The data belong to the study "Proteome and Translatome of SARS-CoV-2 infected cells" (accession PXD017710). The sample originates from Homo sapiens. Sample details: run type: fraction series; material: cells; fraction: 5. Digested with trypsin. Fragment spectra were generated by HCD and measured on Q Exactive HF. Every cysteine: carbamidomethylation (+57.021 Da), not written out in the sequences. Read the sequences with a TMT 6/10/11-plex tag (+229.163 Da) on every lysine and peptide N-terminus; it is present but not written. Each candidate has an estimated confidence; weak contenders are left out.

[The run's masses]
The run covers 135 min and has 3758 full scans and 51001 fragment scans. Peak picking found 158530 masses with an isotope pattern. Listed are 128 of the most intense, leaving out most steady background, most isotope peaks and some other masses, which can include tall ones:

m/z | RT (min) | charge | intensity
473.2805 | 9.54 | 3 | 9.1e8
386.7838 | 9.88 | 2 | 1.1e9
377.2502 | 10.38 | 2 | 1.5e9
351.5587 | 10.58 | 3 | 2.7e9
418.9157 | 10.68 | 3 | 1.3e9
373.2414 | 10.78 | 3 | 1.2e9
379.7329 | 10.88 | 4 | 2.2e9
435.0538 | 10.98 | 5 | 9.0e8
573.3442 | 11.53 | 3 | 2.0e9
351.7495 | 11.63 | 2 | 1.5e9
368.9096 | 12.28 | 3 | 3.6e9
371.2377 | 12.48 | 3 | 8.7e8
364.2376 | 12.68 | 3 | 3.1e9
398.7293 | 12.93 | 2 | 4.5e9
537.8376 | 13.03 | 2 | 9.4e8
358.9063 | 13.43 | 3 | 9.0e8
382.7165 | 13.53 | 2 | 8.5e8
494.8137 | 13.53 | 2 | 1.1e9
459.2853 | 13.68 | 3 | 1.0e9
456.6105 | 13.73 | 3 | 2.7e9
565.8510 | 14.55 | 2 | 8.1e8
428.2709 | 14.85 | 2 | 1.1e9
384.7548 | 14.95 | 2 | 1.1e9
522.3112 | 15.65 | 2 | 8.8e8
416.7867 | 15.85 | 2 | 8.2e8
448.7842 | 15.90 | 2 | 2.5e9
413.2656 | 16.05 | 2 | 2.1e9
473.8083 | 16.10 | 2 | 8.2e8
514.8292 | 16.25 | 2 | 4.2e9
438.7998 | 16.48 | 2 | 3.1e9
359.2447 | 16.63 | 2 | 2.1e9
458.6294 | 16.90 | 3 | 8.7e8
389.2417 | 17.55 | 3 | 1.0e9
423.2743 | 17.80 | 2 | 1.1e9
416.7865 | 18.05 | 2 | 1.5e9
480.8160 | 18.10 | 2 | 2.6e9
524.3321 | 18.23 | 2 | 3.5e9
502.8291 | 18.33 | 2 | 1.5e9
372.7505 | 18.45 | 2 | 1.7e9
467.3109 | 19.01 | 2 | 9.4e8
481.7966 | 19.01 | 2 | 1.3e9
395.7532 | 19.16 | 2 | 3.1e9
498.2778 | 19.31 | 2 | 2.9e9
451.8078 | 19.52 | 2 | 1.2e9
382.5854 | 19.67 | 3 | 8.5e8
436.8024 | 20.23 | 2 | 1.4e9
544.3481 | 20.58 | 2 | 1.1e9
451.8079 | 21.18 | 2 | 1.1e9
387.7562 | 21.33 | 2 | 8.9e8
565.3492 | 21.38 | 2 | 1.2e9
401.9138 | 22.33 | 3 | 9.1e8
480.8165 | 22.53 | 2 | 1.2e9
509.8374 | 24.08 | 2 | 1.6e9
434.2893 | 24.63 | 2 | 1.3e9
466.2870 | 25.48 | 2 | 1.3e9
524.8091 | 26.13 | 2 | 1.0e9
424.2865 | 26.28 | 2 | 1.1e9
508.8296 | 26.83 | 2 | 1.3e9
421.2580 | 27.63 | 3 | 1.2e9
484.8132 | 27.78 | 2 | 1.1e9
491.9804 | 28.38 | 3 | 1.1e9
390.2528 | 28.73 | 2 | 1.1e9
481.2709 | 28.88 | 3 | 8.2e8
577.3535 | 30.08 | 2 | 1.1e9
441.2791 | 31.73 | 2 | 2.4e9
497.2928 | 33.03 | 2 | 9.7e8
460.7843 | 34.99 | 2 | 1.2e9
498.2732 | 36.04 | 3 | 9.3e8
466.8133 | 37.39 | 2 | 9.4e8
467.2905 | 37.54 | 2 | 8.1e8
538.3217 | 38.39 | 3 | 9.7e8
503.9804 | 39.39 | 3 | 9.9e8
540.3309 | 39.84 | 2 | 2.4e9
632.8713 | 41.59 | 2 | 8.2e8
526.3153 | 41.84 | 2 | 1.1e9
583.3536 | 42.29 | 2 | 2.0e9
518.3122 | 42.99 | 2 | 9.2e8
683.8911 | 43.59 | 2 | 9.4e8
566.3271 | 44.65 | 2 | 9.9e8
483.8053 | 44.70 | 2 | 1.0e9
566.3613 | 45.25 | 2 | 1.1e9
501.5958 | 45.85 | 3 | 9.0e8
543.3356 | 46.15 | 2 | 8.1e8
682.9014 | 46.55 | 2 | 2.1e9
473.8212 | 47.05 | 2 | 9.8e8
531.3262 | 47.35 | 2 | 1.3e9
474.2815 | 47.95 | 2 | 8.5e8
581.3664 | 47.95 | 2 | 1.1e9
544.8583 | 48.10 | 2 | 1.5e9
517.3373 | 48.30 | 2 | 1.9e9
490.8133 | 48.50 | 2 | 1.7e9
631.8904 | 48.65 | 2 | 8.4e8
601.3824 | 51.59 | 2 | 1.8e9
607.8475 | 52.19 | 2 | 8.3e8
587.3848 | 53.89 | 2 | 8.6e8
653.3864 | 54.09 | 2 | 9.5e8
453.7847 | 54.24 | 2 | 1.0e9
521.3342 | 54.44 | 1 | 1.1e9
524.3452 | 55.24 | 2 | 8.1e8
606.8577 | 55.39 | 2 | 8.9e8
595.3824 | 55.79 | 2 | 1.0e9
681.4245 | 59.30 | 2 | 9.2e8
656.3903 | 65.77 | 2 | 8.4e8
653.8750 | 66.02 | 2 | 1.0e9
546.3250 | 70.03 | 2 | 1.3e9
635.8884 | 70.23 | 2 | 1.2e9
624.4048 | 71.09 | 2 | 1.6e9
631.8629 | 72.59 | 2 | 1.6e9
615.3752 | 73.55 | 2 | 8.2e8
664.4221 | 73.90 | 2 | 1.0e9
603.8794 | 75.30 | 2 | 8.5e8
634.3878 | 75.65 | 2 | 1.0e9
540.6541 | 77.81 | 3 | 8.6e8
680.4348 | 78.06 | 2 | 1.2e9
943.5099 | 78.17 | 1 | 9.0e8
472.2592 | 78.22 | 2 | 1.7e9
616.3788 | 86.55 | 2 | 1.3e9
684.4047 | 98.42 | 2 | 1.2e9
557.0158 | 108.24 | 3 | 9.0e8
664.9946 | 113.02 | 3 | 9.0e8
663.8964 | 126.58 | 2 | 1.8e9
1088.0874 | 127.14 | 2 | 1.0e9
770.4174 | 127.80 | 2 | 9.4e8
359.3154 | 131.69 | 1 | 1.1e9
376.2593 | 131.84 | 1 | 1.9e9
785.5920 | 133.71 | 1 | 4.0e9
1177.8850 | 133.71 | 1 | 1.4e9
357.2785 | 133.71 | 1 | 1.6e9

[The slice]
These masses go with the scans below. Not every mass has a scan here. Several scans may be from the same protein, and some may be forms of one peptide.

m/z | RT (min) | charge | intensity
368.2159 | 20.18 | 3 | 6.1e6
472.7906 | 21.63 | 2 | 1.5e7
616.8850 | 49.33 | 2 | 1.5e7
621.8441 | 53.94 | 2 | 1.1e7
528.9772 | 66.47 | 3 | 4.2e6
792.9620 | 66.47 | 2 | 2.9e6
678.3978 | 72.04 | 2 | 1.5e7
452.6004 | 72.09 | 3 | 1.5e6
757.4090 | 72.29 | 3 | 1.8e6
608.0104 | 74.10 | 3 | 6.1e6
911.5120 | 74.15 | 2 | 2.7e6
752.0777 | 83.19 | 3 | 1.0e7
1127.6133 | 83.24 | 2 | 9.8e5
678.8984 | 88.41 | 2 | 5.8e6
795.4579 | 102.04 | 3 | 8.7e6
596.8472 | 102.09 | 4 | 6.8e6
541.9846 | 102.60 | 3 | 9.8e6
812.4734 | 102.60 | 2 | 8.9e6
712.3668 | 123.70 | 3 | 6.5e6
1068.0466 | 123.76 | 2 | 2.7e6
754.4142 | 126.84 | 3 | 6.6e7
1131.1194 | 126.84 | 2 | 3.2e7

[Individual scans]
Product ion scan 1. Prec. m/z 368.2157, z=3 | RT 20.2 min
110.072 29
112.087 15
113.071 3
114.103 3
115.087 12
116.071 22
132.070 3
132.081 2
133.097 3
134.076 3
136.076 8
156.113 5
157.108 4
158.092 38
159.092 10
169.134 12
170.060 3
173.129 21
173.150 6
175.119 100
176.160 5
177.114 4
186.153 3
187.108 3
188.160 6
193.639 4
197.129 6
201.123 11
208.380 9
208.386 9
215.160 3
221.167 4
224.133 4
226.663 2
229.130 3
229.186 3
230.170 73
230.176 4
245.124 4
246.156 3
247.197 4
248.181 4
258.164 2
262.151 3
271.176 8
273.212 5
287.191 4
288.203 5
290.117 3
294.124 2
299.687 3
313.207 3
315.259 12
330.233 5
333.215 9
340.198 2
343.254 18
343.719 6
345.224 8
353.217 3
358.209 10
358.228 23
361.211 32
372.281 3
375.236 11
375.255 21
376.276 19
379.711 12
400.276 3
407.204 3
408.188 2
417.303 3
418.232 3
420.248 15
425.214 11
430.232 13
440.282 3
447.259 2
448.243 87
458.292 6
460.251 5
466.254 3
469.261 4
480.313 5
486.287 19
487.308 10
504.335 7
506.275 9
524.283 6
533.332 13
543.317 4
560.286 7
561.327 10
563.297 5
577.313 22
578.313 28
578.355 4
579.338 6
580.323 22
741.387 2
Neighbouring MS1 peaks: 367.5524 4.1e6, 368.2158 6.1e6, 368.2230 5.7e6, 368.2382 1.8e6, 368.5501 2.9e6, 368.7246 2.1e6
Annotation: y1 175.12, y2 246.16, y3 345.22, y4 460.25, b1++ 193.64, b4++ 379.71, y1-H2O 157.11, y1-NH3 158.09, y2-NH3 229.13, b2-NH3 440.28, b4-NH3 741.39, imm R-NH3 112.09, imm W 159.09, tag ion 230.17
Interpretation: RAWDVAR - very likely, 95%
Protein: Mevalonate kinase (MVK, Q03426)

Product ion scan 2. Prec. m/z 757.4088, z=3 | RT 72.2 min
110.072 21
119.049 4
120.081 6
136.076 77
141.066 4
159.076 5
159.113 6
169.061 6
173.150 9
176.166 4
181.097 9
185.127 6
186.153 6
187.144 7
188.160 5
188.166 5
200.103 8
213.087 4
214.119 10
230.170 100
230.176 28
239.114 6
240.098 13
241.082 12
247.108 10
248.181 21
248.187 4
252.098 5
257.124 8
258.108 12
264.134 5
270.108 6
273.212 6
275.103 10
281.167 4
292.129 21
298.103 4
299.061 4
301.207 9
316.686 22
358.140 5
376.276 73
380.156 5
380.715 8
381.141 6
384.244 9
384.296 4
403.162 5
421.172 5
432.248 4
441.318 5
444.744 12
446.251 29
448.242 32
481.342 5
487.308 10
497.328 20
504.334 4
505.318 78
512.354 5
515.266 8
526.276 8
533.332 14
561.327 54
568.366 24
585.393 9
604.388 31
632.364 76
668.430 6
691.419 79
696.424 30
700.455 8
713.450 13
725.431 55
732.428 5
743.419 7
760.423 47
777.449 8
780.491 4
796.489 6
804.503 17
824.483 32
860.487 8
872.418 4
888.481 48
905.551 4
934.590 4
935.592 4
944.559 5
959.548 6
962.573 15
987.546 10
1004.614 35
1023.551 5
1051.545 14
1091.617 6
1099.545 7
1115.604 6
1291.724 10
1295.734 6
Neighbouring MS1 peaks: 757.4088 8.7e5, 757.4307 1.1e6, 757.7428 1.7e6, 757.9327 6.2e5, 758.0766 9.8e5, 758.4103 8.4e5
Annotation: y1 376.28, y2 505.32, y3 604.39, y4 691.42, y5 804.50, y6 905.55, y7 962.57, y8 1091.62, b1 301.21, b2 448.24, b3 561.33, b4 632.36, b5 760.42, b6 888.48, b7 1051.55, y2-H2O 487.31, y7-H2O 944.56, b2-CH4SO 384.24, b3-CH4SO 497.33, b4-CH4SO 568.37, b5-CH4SO 696.42, b6-CH4SO 824.48, b7-CH4SO 987.55, b8-CH4SO 1115.60, a1 273.21, a3 533.33, a5 732.43, a6 860.49, a7 1023.55, internal GT-H2O 141.07, internal GT 159.08, internal LA 185.13, internal AQ 200.10, internal QE-H2O 240.10, internal QQ 257.12, internal QE 258.11, internal QY-CO 264.13, internal QY 292.13, internal YQE-H2O 403.16, internal YQE 421.17, imm Y 136.08, tag ion 230.17
Interpretation: AM[Oxidation]LAQQYQEGTLSVEK - near certain, 99%
Protein: Epiplakin (EPPK1, P58107)

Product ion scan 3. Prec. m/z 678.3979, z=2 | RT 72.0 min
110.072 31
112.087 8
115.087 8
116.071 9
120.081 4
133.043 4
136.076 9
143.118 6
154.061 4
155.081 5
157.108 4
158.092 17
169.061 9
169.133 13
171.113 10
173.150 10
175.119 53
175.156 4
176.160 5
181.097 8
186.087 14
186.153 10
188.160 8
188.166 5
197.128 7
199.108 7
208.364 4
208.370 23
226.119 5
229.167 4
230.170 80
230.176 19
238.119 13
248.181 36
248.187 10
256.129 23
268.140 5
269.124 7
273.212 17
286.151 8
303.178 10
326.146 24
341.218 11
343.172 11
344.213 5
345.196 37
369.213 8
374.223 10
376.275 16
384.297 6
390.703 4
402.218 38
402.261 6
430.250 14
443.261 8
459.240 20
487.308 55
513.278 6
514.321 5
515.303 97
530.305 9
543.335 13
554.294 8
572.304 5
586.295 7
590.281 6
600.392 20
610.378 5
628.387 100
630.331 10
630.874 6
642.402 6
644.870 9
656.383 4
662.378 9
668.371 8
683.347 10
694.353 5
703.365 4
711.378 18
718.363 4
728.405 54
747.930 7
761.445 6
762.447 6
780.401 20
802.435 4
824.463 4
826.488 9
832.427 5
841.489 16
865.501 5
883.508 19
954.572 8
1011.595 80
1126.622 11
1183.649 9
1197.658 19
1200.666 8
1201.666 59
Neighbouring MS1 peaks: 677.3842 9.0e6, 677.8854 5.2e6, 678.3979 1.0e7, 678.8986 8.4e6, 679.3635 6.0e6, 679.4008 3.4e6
Annotation: y1 175.12, y2 303.18, y5 530.31, y7 728.41, y8 841.49, y9 954.57, y10 1011.60, b1 345.20, b2 402.22, b3 515.30, b4 628.39, b6 826.49, b7 883.51, y1-H2O 157.11, y1-NH3 158.09, y2-NH3 286.15, y3-NH3 343.17, y5-NH3 513.28, y7-NH3 711.38, y8-NH3 824.46, b4-H2O 610.38, b7-H2O 865.50, a2 374.22, a3 487.31, a4 600.39, internal GL-CO 143.12, internal GL 171.11, internal PT-H2O 181.10, internal GQ 186.09, internal PT 199.11, internal PTG-H2O 238.12, internal PTG 256.13, internal LPTG 369.21, internal PTGLGQ 554.29, imm R-NH3 112.09, tag ion 230.17
Interpretation: DGLLPTGLGQR - near certain, 99%
Protein: Epiplakin (EPPK1, P58107)

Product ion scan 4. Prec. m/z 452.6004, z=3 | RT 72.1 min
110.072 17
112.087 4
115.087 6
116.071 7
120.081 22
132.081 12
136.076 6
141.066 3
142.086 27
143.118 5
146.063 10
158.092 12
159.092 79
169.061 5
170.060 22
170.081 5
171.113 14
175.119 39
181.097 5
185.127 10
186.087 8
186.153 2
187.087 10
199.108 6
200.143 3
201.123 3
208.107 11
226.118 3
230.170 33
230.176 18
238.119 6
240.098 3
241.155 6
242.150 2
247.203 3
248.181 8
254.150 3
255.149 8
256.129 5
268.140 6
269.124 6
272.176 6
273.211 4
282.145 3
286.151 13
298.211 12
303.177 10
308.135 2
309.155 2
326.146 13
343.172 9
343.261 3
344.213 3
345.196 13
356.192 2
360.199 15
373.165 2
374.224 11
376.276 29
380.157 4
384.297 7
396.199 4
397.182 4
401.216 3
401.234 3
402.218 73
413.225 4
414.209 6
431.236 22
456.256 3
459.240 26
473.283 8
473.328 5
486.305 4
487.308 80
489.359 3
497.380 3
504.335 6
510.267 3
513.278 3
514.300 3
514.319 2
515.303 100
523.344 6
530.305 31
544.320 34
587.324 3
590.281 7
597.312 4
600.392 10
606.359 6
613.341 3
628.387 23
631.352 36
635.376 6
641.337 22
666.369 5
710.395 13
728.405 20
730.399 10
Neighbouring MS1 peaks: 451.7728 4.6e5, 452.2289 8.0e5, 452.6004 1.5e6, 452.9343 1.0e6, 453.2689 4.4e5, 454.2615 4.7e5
Same neutral mass as scan 3, in a different charge state and at about the same time. The peaks in common include that scan's b1, b2, b3, b4, y1, y2, y5 and y7.
Annotation: y1 175.12, y2 303.18, y3 360.20, y4 473.28, y5 530.31, y6 631.35, y7 728.41, b1 345.20, b2 402.22, b3 515.30, b4 628.39, y1-NH3 158.09, y2-NH3 286.15, y3-NH3 343.17, y4-NH3 456.26, y5-NH3 513.28, y6-H2O 613.34, y7-H2O 710.40, y7-NH3++ 356.19, a2 374.22, a3 487.31, a4 600.39, internal GL-CO 143.12, internal GL 171.11, internal PT-H2O 181.10, internal GQ 186.09, internal PT 199.11, internal PTG-H2O 238.12, internal PTG 256.13, imm R-NH3 112.09, tag ion 230.17
Interpretation: DGLLPTGLGQR - near certain, 99%
Protein: Epiplakin (EPPK1, P58107)

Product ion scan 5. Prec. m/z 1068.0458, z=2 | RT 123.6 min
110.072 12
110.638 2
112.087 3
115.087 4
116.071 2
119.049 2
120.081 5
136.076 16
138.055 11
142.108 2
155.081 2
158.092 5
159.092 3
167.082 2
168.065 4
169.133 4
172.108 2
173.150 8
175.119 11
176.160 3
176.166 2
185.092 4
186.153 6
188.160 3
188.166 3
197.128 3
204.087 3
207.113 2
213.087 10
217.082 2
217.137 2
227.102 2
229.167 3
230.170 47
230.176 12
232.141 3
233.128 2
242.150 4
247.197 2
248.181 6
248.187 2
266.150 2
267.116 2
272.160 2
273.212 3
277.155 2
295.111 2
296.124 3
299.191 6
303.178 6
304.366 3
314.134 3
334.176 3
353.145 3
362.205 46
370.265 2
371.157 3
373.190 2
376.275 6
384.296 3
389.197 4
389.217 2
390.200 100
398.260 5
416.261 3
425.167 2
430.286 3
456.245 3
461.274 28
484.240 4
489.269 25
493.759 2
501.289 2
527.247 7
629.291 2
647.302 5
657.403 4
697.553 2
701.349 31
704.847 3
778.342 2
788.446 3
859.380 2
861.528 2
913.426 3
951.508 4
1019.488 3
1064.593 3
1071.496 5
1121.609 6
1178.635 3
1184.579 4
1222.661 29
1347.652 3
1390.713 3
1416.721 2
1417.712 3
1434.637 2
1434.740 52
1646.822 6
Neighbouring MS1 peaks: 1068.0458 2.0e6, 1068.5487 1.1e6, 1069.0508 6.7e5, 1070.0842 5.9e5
Annotation: y1 175.12, y2 232.14, y3 303.18, y4 416.26, y6 657.40, y7 788.45, y8 951.51, y9 1064.59, y10 1121.61, y11 1222.66, y13 1434.74, y15 1646.82, b1 390.20, b2 489.27, b4 701.35, b6 913.43, b8 1071.50, b9 1184.58, b10 1347.65, y1-NH3 158.09, y13-H2O 1416.72, y13-NH3 1417.71, a1 362.21, a2 461.27, internal VP-CO 169.13, internal PD-CO 185.09, internal VP 197.13, internal PD 213.09, internal DT 217.08, internal LQ 242.15, internal YM-CO 267.12, internal TGL 272.16, internal LY 277.16, internal YM 295.11, internal PDT-H2O 296.12, internal PDT 314.13, internal GLY 334.18, internal PDTG 371.16, internal MLQ 373.19, internal PDPD 425.17, internal PDTGL 484.24, internal PDTGLY 647.30, imm R-NH3 112.09, imm Y 136.08, tag ion 230.17
Interpretation: CVPDPDTGLYMLQLAGR - near certain, 99%
Protein: Epiplakin (EPPK1, P58107)

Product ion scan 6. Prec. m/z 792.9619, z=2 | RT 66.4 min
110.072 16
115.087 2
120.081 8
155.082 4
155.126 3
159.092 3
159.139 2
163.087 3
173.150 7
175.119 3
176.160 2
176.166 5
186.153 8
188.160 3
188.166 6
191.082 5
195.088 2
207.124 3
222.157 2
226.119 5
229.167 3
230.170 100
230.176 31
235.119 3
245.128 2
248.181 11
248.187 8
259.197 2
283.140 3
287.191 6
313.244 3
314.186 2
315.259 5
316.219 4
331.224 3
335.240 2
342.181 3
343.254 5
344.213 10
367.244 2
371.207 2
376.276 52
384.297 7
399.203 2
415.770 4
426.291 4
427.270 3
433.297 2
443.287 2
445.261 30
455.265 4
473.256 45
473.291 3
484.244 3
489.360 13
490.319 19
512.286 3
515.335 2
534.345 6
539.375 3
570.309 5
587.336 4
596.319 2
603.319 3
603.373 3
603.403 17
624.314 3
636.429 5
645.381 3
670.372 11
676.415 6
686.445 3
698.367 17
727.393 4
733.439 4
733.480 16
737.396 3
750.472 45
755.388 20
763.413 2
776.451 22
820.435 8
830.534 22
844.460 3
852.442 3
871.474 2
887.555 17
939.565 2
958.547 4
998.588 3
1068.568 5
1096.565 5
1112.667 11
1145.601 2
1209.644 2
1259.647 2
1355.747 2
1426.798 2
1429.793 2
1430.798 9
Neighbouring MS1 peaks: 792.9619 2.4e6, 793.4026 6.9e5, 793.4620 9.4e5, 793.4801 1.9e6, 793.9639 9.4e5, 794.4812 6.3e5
Annotation: y1 376.28, y2 489.36, y3 636.43, y4 733.48, y5 830.53, y5++ 415.77, y6 887.56, y8 1112.67, b1 287.19, b2 344.21, b3 473.26, b4 570.31, b5 698.37, b6 755.39, b7 852.44, b9 1096.57, b10 1209.64, y7-NH3 998.59, a1 259.20, a2 316.22, a3 445.26, a5 670.37, a6 727.39, a9 1068.57, internal PQG 283.14, internal PPF 342.18, internal GPPF 399.20, internal PPFI 455.27, internal PQGPPF 624.31, imm F 120.08, tag ion 230.17
Interpretation: GGEPQGPPFIK - near certain, 99%
Protein: Epiplakin (EPPK1, P58107)
Apparently also in the isolation window: IM[Oxidation]LFTNEDNPHGNDSAK (3+), giving y3 534.35, b3 603.37, y5 763.41, y6 820.44

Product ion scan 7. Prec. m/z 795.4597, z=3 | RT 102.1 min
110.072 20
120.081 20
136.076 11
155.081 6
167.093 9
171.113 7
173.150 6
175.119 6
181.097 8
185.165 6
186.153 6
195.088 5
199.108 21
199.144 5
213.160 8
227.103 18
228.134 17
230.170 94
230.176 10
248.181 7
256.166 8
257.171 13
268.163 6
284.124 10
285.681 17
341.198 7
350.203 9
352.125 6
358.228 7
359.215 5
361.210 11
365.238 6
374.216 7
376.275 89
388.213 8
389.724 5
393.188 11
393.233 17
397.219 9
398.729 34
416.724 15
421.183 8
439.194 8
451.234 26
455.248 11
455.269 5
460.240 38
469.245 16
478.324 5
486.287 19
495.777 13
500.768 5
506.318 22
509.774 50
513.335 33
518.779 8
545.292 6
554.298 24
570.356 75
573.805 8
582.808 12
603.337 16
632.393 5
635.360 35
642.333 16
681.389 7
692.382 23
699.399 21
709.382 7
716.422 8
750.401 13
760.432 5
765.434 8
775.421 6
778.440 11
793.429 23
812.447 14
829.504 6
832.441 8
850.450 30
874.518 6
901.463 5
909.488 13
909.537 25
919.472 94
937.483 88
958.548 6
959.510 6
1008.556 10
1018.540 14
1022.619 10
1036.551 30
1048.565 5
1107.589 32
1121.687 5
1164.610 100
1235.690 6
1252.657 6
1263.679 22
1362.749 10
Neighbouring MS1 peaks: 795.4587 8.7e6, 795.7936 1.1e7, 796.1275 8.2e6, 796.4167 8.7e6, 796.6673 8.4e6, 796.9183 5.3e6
Annotation: y1 376.28, y2 513.34, y2++ 257.17, y3 570.36, y3++ 285.68, y4 699.40, y4++ 350.20, y5++ 398.73, y6 909.54, y6++ 455.27, y7 1022.62, y8 1121.69, b1 393.23, b2 506.32, b3 635.36, b4 692.38, b5 793.43, b6 850.45, b7 937.48, b8 1036.55, b9 1107.59, b10 1164.61, b11 1263.68, b12 1362.75, y4-H2O 681.39, y4-H2O++ 341.20, y5-H2O 778.44, y5-H2O++ 389.72, b5-H2O 775.42, b6-H2O 832.44, b7-H2O 919.47, b8-H2O 1018.54, a1 365.24, a2 478.32, a5 765.43, a7 909.49, a8 1008.56, a11 1235.69, internal GH-CO 167.09, internal VA 171.11, internal VL-CO 185.17, internal GH 195.09, internal PE-CO 199.11, internal VV 199.14, internal VL 213.16, internal PE 227.10, internal VAG 228.13, internal GVV 256.17, internal PEG 284.12, internal PEGH 421.18, imm H 110.07, imm Y 136.08, tag ion 230.17
Interpretation: YLEGTGSVAGVVLLPEGHK - near certain, 99%
Protein: Epiplakin (EPPK1, P58107)
Apparently also in the isolation window: QQPTQFINPETPGYVGFANLPNQVHR (4+), giving y1 175.12, b2 486.29, y6 750.40, b5 812.45, b6 959.51, y9 1048.57, y11 1252.66

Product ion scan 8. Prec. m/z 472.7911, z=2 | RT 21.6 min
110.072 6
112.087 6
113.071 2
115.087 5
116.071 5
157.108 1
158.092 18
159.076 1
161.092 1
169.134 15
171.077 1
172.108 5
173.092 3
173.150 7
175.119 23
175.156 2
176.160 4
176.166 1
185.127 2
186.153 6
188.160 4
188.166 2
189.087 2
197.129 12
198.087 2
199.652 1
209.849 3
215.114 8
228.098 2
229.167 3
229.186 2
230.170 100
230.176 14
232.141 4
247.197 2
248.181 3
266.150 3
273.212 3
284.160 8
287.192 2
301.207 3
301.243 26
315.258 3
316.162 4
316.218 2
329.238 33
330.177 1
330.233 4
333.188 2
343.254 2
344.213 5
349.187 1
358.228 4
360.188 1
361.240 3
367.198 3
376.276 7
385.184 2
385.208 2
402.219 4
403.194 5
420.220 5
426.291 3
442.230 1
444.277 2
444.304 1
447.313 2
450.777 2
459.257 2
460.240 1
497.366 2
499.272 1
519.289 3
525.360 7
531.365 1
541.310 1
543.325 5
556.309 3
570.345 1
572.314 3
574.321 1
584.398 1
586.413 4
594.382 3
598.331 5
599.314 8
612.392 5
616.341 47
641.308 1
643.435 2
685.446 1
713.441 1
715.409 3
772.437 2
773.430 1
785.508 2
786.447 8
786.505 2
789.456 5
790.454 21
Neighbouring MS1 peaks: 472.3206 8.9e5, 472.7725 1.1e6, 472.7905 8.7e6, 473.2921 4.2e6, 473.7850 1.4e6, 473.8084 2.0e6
Annotation: y1 175.12, y2 232.14, y3 333.19, y4 420.22, y5 519.29, y6 616.34, b1 329.24, b2 426.29, b3 525.36, b4 612.39, b5 713.44, y1-H2O 157.11, y1-NH3 158.09, y2-NH3 215.11, y3-NH3 316.16, y4-NH3 403.19, y6-H2O 598.33, y6-NH3 599.31, b4-H2O 594.38, a1 301.24, a3 497.37, a4 584.40, a5 685.45, internal PVS-H2O 266.15, internal PVS 284.16, internal PVST 385.21, internal PVSTG 442.23, imm R-NH3 112.09, tag ion 230.17
Interpretation: VPVSTGR - near certain, 99%
Protein: Epiplakin (EPPK1, P58107)

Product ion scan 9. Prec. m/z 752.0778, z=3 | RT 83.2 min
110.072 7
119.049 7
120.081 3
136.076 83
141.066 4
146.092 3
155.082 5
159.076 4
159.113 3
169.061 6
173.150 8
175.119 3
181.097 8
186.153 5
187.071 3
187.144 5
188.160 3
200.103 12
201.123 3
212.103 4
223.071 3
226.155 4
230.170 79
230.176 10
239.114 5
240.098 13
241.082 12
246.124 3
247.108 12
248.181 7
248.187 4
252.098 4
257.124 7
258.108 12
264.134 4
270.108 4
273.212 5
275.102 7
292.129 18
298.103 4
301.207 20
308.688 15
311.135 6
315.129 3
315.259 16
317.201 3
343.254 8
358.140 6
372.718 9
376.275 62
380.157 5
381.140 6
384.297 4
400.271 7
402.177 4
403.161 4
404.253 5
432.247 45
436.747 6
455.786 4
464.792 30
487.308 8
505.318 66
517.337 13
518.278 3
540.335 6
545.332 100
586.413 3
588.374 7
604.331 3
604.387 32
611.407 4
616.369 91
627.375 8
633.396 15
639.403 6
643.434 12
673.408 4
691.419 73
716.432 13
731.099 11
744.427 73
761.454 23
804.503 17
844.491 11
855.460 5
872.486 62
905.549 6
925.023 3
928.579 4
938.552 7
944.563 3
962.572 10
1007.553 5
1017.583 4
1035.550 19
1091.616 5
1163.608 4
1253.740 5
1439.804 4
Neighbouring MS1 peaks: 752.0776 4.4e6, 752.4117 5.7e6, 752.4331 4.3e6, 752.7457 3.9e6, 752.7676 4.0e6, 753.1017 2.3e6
Compared with scan 2, the neutral mass is about 15.99 Da lighter. The peaks in common include scan 2's y1, y2, y3, y4, y5, y6, y7 and y8. Shifted by that mass: that scan's b2 to 432.25, b3 to 545.33, b4 to 616.37, b5 to 744.43, b6 to 872.49.
Annotation: y1 376.28, y2 505.32, y3 604.39, y4 691.42, y5 804.50, y6 905.55, y7 962.57, y8 1091.62, b1 301.21, b2 432.25, b3 545.33, b4 616.37, b5 744.43, b6 872.49, b7 1035.55, b8 1163.61, y2-H2O 487.31, y4-H2O 673.41, y7-H2O 944.56, a1 273.21, a2 404.25, a3 517.34, a4 588.37, a5 716.43, a6 844.49, a7 1007.55, internal GT-H2O 141.07, internal GT 159.08, internal EG-H2O 169.06, internal EG 187.07, internal AQ 200.10, internal LS 201.12, internal QE-H2O 240.10, internal QQ 257.12, internal QE 258.11, internal QY-CO 264.13, internal QY 292.13, internal QEG 315.13, imm Y 136.08, tag ion 230.17
Interpretation: AMLAQQYQEGTLSVEK - near certain, 99%
Protein: Epiplakin (EPPK1, P58107)
Apparently also in the isolation window: IM[Oxidation]NVIGEPIDERGPIK (3+), giving y3 586.41, b3 604.33, y4 643.43, y6 928.58, y9 1253.74, y11 1439.80

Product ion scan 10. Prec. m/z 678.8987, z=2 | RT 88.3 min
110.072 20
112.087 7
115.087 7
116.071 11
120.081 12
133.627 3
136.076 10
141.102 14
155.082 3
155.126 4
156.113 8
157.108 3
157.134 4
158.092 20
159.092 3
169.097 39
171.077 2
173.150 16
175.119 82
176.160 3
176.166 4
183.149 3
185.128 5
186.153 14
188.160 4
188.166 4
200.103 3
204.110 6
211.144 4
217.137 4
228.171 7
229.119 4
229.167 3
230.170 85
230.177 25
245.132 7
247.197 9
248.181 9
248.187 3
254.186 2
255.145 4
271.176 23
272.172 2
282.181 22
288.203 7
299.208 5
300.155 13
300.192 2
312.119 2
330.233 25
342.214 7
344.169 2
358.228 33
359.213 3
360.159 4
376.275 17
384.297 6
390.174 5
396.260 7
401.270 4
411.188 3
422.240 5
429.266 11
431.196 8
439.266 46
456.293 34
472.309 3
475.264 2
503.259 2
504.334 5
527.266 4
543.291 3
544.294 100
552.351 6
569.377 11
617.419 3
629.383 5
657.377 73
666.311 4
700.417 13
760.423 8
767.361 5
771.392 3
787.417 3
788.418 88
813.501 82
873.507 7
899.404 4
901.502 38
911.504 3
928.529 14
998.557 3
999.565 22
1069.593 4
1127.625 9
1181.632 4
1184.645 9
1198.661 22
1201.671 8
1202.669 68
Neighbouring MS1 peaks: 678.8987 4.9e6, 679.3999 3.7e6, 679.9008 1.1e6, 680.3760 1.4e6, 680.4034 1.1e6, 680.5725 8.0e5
Annotation: y1 175.12, y2 288.20, y4 456.29, y5 569.38, y6 700.42, y7 813.50, y8 928.53, y9 999.57, b1 358.23, b2 429.27, b3 544.29, b4 657.38, b5 788.42, b6 901.50, b7 998.56, b8 1069.59, y1-H2O 157.11, y1-NH3 158.09, y2-NH3 271.18, y3-NH3 342.21, y4-NH3 439.27, y5-NH3 552.35, y8-NH3 911.50, b3-NH3 527.27, b5-NH3 771.39, a1 330.23, a2 401.27, a4 629.38, a5 760.42, a6 873.51, internal PA-CO 141.10, internal AL-CO 157.13, internal PA 169.10, internal LP-CO 183.15, internal AL 185.13, internal LP 211.14, internal IM-CO 217.14, internal DI 229.12, internal IM 245.13, internal LPA 282.18, internal ADI 300.16, internal DIM 360.16, internal ADIM 431.20, imm R-NH3 112.09, tag ion 230.17
Interpretation: QADIMLPALR - near certain, 99%
Protein: Epiplakin (EPPK1, P58107)

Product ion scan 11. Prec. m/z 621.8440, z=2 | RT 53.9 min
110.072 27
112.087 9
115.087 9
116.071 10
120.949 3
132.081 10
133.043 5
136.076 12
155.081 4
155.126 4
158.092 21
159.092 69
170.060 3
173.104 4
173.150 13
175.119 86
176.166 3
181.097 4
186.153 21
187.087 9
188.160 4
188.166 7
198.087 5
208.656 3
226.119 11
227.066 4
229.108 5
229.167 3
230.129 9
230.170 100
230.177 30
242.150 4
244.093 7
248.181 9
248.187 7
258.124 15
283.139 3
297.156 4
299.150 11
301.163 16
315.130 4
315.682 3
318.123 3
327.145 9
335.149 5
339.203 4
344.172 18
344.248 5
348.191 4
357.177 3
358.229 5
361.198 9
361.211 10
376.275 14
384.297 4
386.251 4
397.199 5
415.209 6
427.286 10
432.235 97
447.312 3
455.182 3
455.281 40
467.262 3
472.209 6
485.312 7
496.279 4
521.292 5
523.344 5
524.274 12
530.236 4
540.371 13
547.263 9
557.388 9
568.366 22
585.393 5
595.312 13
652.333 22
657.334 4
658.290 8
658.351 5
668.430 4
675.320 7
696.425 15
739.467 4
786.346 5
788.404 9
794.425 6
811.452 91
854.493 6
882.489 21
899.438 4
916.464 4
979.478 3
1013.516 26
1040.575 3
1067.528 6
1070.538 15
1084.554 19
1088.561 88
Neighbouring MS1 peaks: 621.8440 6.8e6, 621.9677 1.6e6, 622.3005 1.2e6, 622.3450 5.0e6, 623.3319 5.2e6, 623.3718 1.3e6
Annotation: y1 175.12, y2 361.20, y3 432.24, y4 547.26, y5 675.32, y6 788.40, y7 916.46, b2 455.28, b3 568.37, b4 696.43, b5 811.45, b6 882.49, y1-NH3 158.09, y2-NH3 344.17, y3-NH3 415.21, y4-NH3 530.24, y5-NH3 658.29, y7-NH3 899.44, b5-NH3 794.43, a2 427.29, a3 540.37, a4 668.43, a6 854.49, internal AW-CO 230.13, internal QL 242.15, internal QD 244.09, internal AW 258.12, internal QDA 315.13, internal LQD 357.18, imm R-NH3 112.09, imm W 159.09, tag ion 230.17
Interpretation: PQLQDAWR - near certain, 99%
Protein: Epiplakin (EPPK1, P58107)

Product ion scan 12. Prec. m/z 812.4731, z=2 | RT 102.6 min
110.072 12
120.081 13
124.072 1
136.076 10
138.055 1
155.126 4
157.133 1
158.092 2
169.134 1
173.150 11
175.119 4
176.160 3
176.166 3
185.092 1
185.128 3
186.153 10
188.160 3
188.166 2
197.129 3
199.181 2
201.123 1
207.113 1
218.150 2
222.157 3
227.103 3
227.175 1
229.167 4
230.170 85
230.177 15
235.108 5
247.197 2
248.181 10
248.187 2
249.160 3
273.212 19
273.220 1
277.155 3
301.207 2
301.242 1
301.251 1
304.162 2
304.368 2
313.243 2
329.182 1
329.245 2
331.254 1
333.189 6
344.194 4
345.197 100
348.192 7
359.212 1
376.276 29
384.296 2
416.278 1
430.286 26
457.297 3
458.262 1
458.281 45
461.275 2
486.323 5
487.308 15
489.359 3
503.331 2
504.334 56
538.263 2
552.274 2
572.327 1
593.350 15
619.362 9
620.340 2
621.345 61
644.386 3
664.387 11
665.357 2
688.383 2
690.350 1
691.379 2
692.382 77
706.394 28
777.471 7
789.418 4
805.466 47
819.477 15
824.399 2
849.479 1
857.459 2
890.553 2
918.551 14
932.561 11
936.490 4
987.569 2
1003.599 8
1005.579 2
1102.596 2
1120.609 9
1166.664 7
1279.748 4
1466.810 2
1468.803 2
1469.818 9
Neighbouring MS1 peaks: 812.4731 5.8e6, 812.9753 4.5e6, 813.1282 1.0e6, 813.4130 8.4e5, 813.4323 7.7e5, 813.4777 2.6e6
Annotation: y1 376.28, y2 504.33, y3 619.36, y4 706.39, y5 819.48, y6 932.56, y7 1003.60, y8 1166.66, y9 1279.75, b1 345.20, b2 458.28, b3 621.35, b4 692.38, b5 805.47, b6 918.55, b7 1005.58, b8 1120.61, y2-H2O 486.32, y2-NH3 487.31, y4-H2O 688.38, b7-H2O 987.57, b8-H2O 1102.60, a2 430.29, a3 593.35, a4 664.39, a5 777.47, a6 890.55, internal AL-CO 157.13, internal AL 185.13, internal LI-CO 199.18, internal IS 201.12, internal YA-CO 207.11, internal LI 227.18, internal YA 235.11, internal IY-CO 249.16, internal IY 277.16, internal IYA 348.19, internal IYAL 461.28, imm Y 136.08, tag ion 230.17
Interpretation: DIYALISDQK - near certain, 99%
Protein: Epiplakin (EPPK1, P58107)

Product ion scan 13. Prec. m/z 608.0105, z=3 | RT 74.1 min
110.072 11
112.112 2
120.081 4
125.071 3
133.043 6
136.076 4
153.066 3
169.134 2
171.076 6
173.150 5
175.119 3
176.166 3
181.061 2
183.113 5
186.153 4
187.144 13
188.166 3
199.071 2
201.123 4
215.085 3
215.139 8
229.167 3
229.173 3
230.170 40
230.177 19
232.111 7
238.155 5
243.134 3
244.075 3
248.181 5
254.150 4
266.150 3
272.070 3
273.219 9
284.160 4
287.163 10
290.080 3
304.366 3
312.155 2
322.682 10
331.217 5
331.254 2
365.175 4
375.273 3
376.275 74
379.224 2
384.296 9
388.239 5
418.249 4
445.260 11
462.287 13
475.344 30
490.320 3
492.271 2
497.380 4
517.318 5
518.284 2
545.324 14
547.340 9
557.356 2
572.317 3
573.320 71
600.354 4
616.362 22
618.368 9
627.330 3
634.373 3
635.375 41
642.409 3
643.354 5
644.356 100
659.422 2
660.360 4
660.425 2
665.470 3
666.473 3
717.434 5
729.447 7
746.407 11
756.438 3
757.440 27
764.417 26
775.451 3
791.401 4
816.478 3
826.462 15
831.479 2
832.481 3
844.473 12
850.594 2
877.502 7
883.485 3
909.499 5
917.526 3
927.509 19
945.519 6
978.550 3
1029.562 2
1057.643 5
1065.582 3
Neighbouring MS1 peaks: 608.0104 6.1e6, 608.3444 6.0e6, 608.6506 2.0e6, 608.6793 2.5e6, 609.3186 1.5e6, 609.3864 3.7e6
Annotation: y1 376.28, y2 475.34, y3 635.38, y4 764.42, y5 877.50, y6 978.55, y7 1065.58, y12++ 746.41, b1 331.22, b2 388.24, b3 445.26, b4 573.32, b5 644.36, b6 757.44, b7 844.47, b8 945.52, b5-NH3 627.33, b7-H2O 826.46, b8-H2O 927.51, a4 545.32, a5 616.36, a6 729.45, a7 816.48, a8 917.53, internal LS-H2O 183.11, internal TL-CO 187.14, internal LS 201.12, internal TL 215.14, internal LE 243.13, internal EC-H2O 272.07, internal EC 290.08, imm C(cam) 133.04, tag ion 230.17
Interpretation: TGGQALSTLECVK - near certain, 99%
Protein: Epiplakin (EPPK1, P58107)

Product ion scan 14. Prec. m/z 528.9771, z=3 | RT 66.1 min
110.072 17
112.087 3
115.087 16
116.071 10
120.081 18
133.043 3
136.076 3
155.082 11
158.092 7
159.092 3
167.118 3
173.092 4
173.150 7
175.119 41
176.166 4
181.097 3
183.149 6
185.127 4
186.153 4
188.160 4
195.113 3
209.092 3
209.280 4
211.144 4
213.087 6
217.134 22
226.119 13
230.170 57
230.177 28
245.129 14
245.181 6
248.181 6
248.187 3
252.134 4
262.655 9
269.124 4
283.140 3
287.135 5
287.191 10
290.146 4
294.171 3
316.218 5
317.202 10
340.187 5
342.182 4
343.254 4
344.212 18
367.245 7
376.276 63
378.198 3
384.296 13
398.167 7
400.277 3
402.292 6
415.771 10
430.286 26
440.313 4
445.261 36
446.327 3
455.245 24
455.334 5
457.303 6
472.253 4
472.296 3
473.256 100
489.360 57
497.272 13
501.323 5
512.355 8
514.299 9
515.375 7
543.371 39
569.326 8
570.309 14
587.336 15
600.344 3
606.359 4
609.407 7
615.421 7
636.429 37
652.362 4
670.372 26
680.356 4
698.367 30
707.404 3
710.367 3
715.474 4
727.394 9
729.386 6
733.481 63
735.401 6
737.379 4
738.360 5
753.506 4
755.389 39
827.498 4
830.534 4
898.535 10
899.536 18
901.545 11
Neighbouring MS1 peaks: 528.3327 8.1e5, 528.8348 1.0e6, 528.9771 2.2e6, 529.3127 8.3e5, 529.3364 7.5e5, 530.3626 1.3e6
Same neutral mass as scan 6, at another charge and at about the same time. The peaks in common include scan 6's b5, b6, y1, y2, y3, y4, y5 and y5++.
Annotation: y1 376.28, y2 489.36, y2++ 245.18, y3 636.43, y4 733.48, y4++ 367.25, y5 830.53, y5++ 415.77, b1 287.19, b2 344.21, b3 473.26, b4 570.31, b5 698.37, b6 755.39, y4-H2O 715.47, b3-H2O 455.25, b5-H2O 680.36, b6-H2O 737.38, b6-NH3 738.36, a2 316.22, a3 445.26, a5 670.37, a6 727.39, internal GP 155.08, internal PP-CO 167.12, internal PP 195.11, internal PF-CO 217.13, internal PQ 226.12, internal PF 245.13, internal GPP 252.13, internal PQG 283.14, internal PPF 342.18, imm F 120.08, tag ion 230.17
Interpretation: GGEPQGPPFIK - near certain, 99%
Protein: Epiplakin (EPPK1, P58107)

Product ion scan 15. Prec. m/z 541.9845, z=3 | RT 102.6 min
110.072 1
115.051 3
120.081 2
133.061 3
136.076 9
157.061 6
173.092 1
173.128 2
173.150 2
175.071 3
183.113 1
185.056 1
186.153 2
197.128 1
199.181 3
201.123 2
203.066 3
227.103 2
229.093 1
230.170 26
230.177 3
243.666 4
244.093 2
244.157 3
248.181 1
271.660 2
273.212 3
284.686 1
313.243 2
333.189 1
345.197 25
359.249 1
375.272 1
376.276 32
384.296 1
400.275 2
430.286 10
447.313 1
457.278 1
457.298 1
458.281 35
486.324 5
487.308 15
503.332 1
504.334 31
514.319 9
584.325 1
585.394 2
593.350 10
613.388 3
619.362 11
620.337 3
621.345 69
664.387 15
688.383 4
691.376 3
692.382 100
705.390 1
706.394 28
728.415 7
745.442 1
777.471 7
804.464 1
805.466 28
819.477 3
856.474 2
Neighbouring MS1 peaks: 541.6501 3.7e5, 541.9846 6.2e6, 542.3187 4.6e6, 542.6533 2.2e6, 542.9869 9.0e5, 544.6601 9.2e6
The same neutral mass as scan 12, in a different charge state and at about the same time. Recurring here: scan 12's b3, b4, b5, y1, y2, y3, y4 and y5.
Annotation: y1 376.28, y2 504.33, y3 619.36, y4 706.39, y5 819.48, b1 345.20, b2 458.28, b3 621.35, b4 692.38, b5 805.47, y1-NH3 359.25, y2-H2O 486.32, y2-NH3 487.31, y2-NH3++ 244.16, y4-H2O 688.38, a2 430.29, a3 593.35, a4 664.39, a5 777.47, internal IS-CO 173.13, internal SD-CO 175.07, internal IS-H2O 183.11, internal SD-H2O 185.06, internal IS 201.12, internal SD 203.07, internal DQ 244.09, imm Y 136.08, tag ion 230.17
Interpretation: DIYALISDQK - near certain, 99%
Protein: Epiplakin (EPPK1, P58107)

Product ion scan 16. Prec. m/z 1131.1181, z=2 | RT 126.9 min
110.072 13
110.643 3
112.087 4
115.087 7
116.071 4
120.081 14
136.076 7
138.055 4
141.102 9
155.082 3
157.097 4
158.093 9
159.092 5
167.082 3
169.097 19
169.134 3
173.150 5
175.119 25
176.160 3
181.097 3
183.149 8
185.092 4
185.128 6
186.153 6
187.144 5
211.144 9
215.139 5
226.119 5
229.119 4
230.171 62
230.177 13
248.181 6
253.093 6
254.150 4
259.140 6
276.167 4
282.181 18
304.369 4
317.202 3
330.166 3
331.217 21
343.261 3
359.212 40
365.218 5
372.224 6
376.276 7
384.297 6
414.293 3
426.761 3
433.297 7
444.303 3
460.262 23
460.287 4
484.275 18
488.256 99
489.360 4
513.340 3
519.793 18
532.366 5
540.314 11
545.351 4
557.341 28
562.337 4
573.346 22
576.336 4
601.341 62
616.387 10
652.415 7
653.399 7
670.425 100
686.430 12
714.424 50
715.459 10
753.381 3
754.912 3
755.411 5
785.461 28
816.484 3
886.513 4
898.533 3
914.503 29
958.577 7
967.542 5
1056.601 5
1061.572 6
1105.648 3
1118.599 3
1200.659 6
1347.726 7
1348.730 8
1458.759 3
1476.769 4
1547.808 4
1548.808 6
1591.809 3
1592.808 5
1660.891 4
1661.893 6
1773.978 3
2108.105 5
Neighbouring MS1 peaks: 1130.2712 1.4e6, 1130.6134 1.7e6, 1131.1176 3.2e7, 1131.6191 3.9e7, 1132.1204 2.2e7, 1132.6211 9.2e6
Annotation: y1 175.12, y2 276.17, y4 460.29, y5 557.34, y6 670.43, y8 898.53, y10 1056.60, y12 1200.66, y13 1347.73, y15 1547.81, y16 1660.89, y17 1773.98, b1 359.21, b2 488.26, b3 601.34, b4 714.42, b5 785.46, b6 914.50, b7 1061.57, b8 1118.60, b12 1476.77, b13 1591.81, y1-NH3 158.09, y2-NH3 259.14, y3-NH3 372.22, y5-NH3 540.31, y6-H2O 652.42, y6-NH3 653.40, b12-H2O 1458.76, a1 331.22, a2 460.26, a3 573.35, a4 686.43, a6 886.51, internal PA-CO 141.10, internal PA 169.10, internal LP-CO 183.15, internal LA 185.13, internal TL-CO 187.14, internal LP 211.14, internal TL 215.14, internal LD 229.12, internal LPA 282.18, internal TLD 330.17, imm R-NH3 112.09, imm F 120.08, tag ion 230.17, y13 M+1 1348.73, y15 M+1 1548.81, b13 M+1 1592.81, y16 M+1 1661.89
Interpretation: EELLAEFGSGTLDLPALTR - near certain, 99%
Protein: Epiplakin (EPPK1, P58107)

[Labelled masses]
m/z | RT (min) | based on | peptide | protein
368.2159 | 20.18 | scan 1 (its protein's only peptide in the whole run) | RAWDVAR | MVK (rests on one peptide)
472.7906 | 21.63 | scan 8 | VPVSTGR | EPPK1
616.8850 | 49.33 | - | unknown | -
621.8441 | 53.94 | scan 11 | PQLQDAWR | EPPK1
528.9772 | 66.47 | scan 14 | GGEPQGPPFIK | EPPK1
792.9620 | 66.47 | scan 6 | GGEPQGPPFIK | EPPK1
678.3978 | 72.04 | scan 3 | DGLLPTGLGQR | EPPK1
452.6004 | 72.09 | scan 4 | DGLLPTGLGQR | EPPK1
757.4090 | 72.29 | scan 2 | AM[Oxidation]LAQQYQEGTLSVEK | EPPK1
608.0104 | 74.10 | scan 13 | TGGQALSTLECVK | EPPK1
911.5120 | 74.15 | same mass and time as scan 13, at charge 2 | TGGQALSTLECVK | EPPK1
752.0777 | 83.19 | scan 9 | AMLAQQYQEGTLSVEK | EPPK1
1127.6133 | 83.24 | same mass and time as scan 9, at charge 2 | AMLAQQYQEGTLSVEK | EPPK1
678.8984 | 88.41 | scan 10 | QADIMLPALR | EPPK1
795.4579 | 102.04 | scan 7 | YLEGTGSVAGVVLLPEGHK | EPPK1
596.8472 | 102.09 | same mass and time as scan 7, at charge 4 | YLEGTGSVAGVVLLPEGHK | EPPK1
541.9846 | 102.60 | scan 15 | DIYALISDQK | EPPK1
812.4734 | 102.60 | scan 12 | DIYALISDQK | EPPK1
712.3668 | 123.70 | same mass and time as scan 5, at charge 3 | CVPDPDTGLYMLQLAGR | EPPK1
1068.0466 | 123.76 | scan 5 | CVPDPDTGLYMLQLAGR | EPPK1
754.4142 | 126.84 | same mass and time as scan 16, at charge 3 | EELLAEFGSGTLDLPALTR | EPPK1
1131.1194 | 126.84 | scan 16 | EELLAEFGSGTLDLPALTR | EPPK1

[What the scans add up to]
- Scans 2, 3, 4, 5, 6, 7, 8, 9, 10, 11, 12, 13, 14, 15 and 16: 11 peptides of Epiplakin (EPPK1, P58107). These scans cover residues 280-298, 474-484, 525-540, 875-884, 1268-1278, 1455-1461, 1878-1890, 2039-2048, 2404-2420, 2551-2569 and 2586-2593 of its 5088 residues.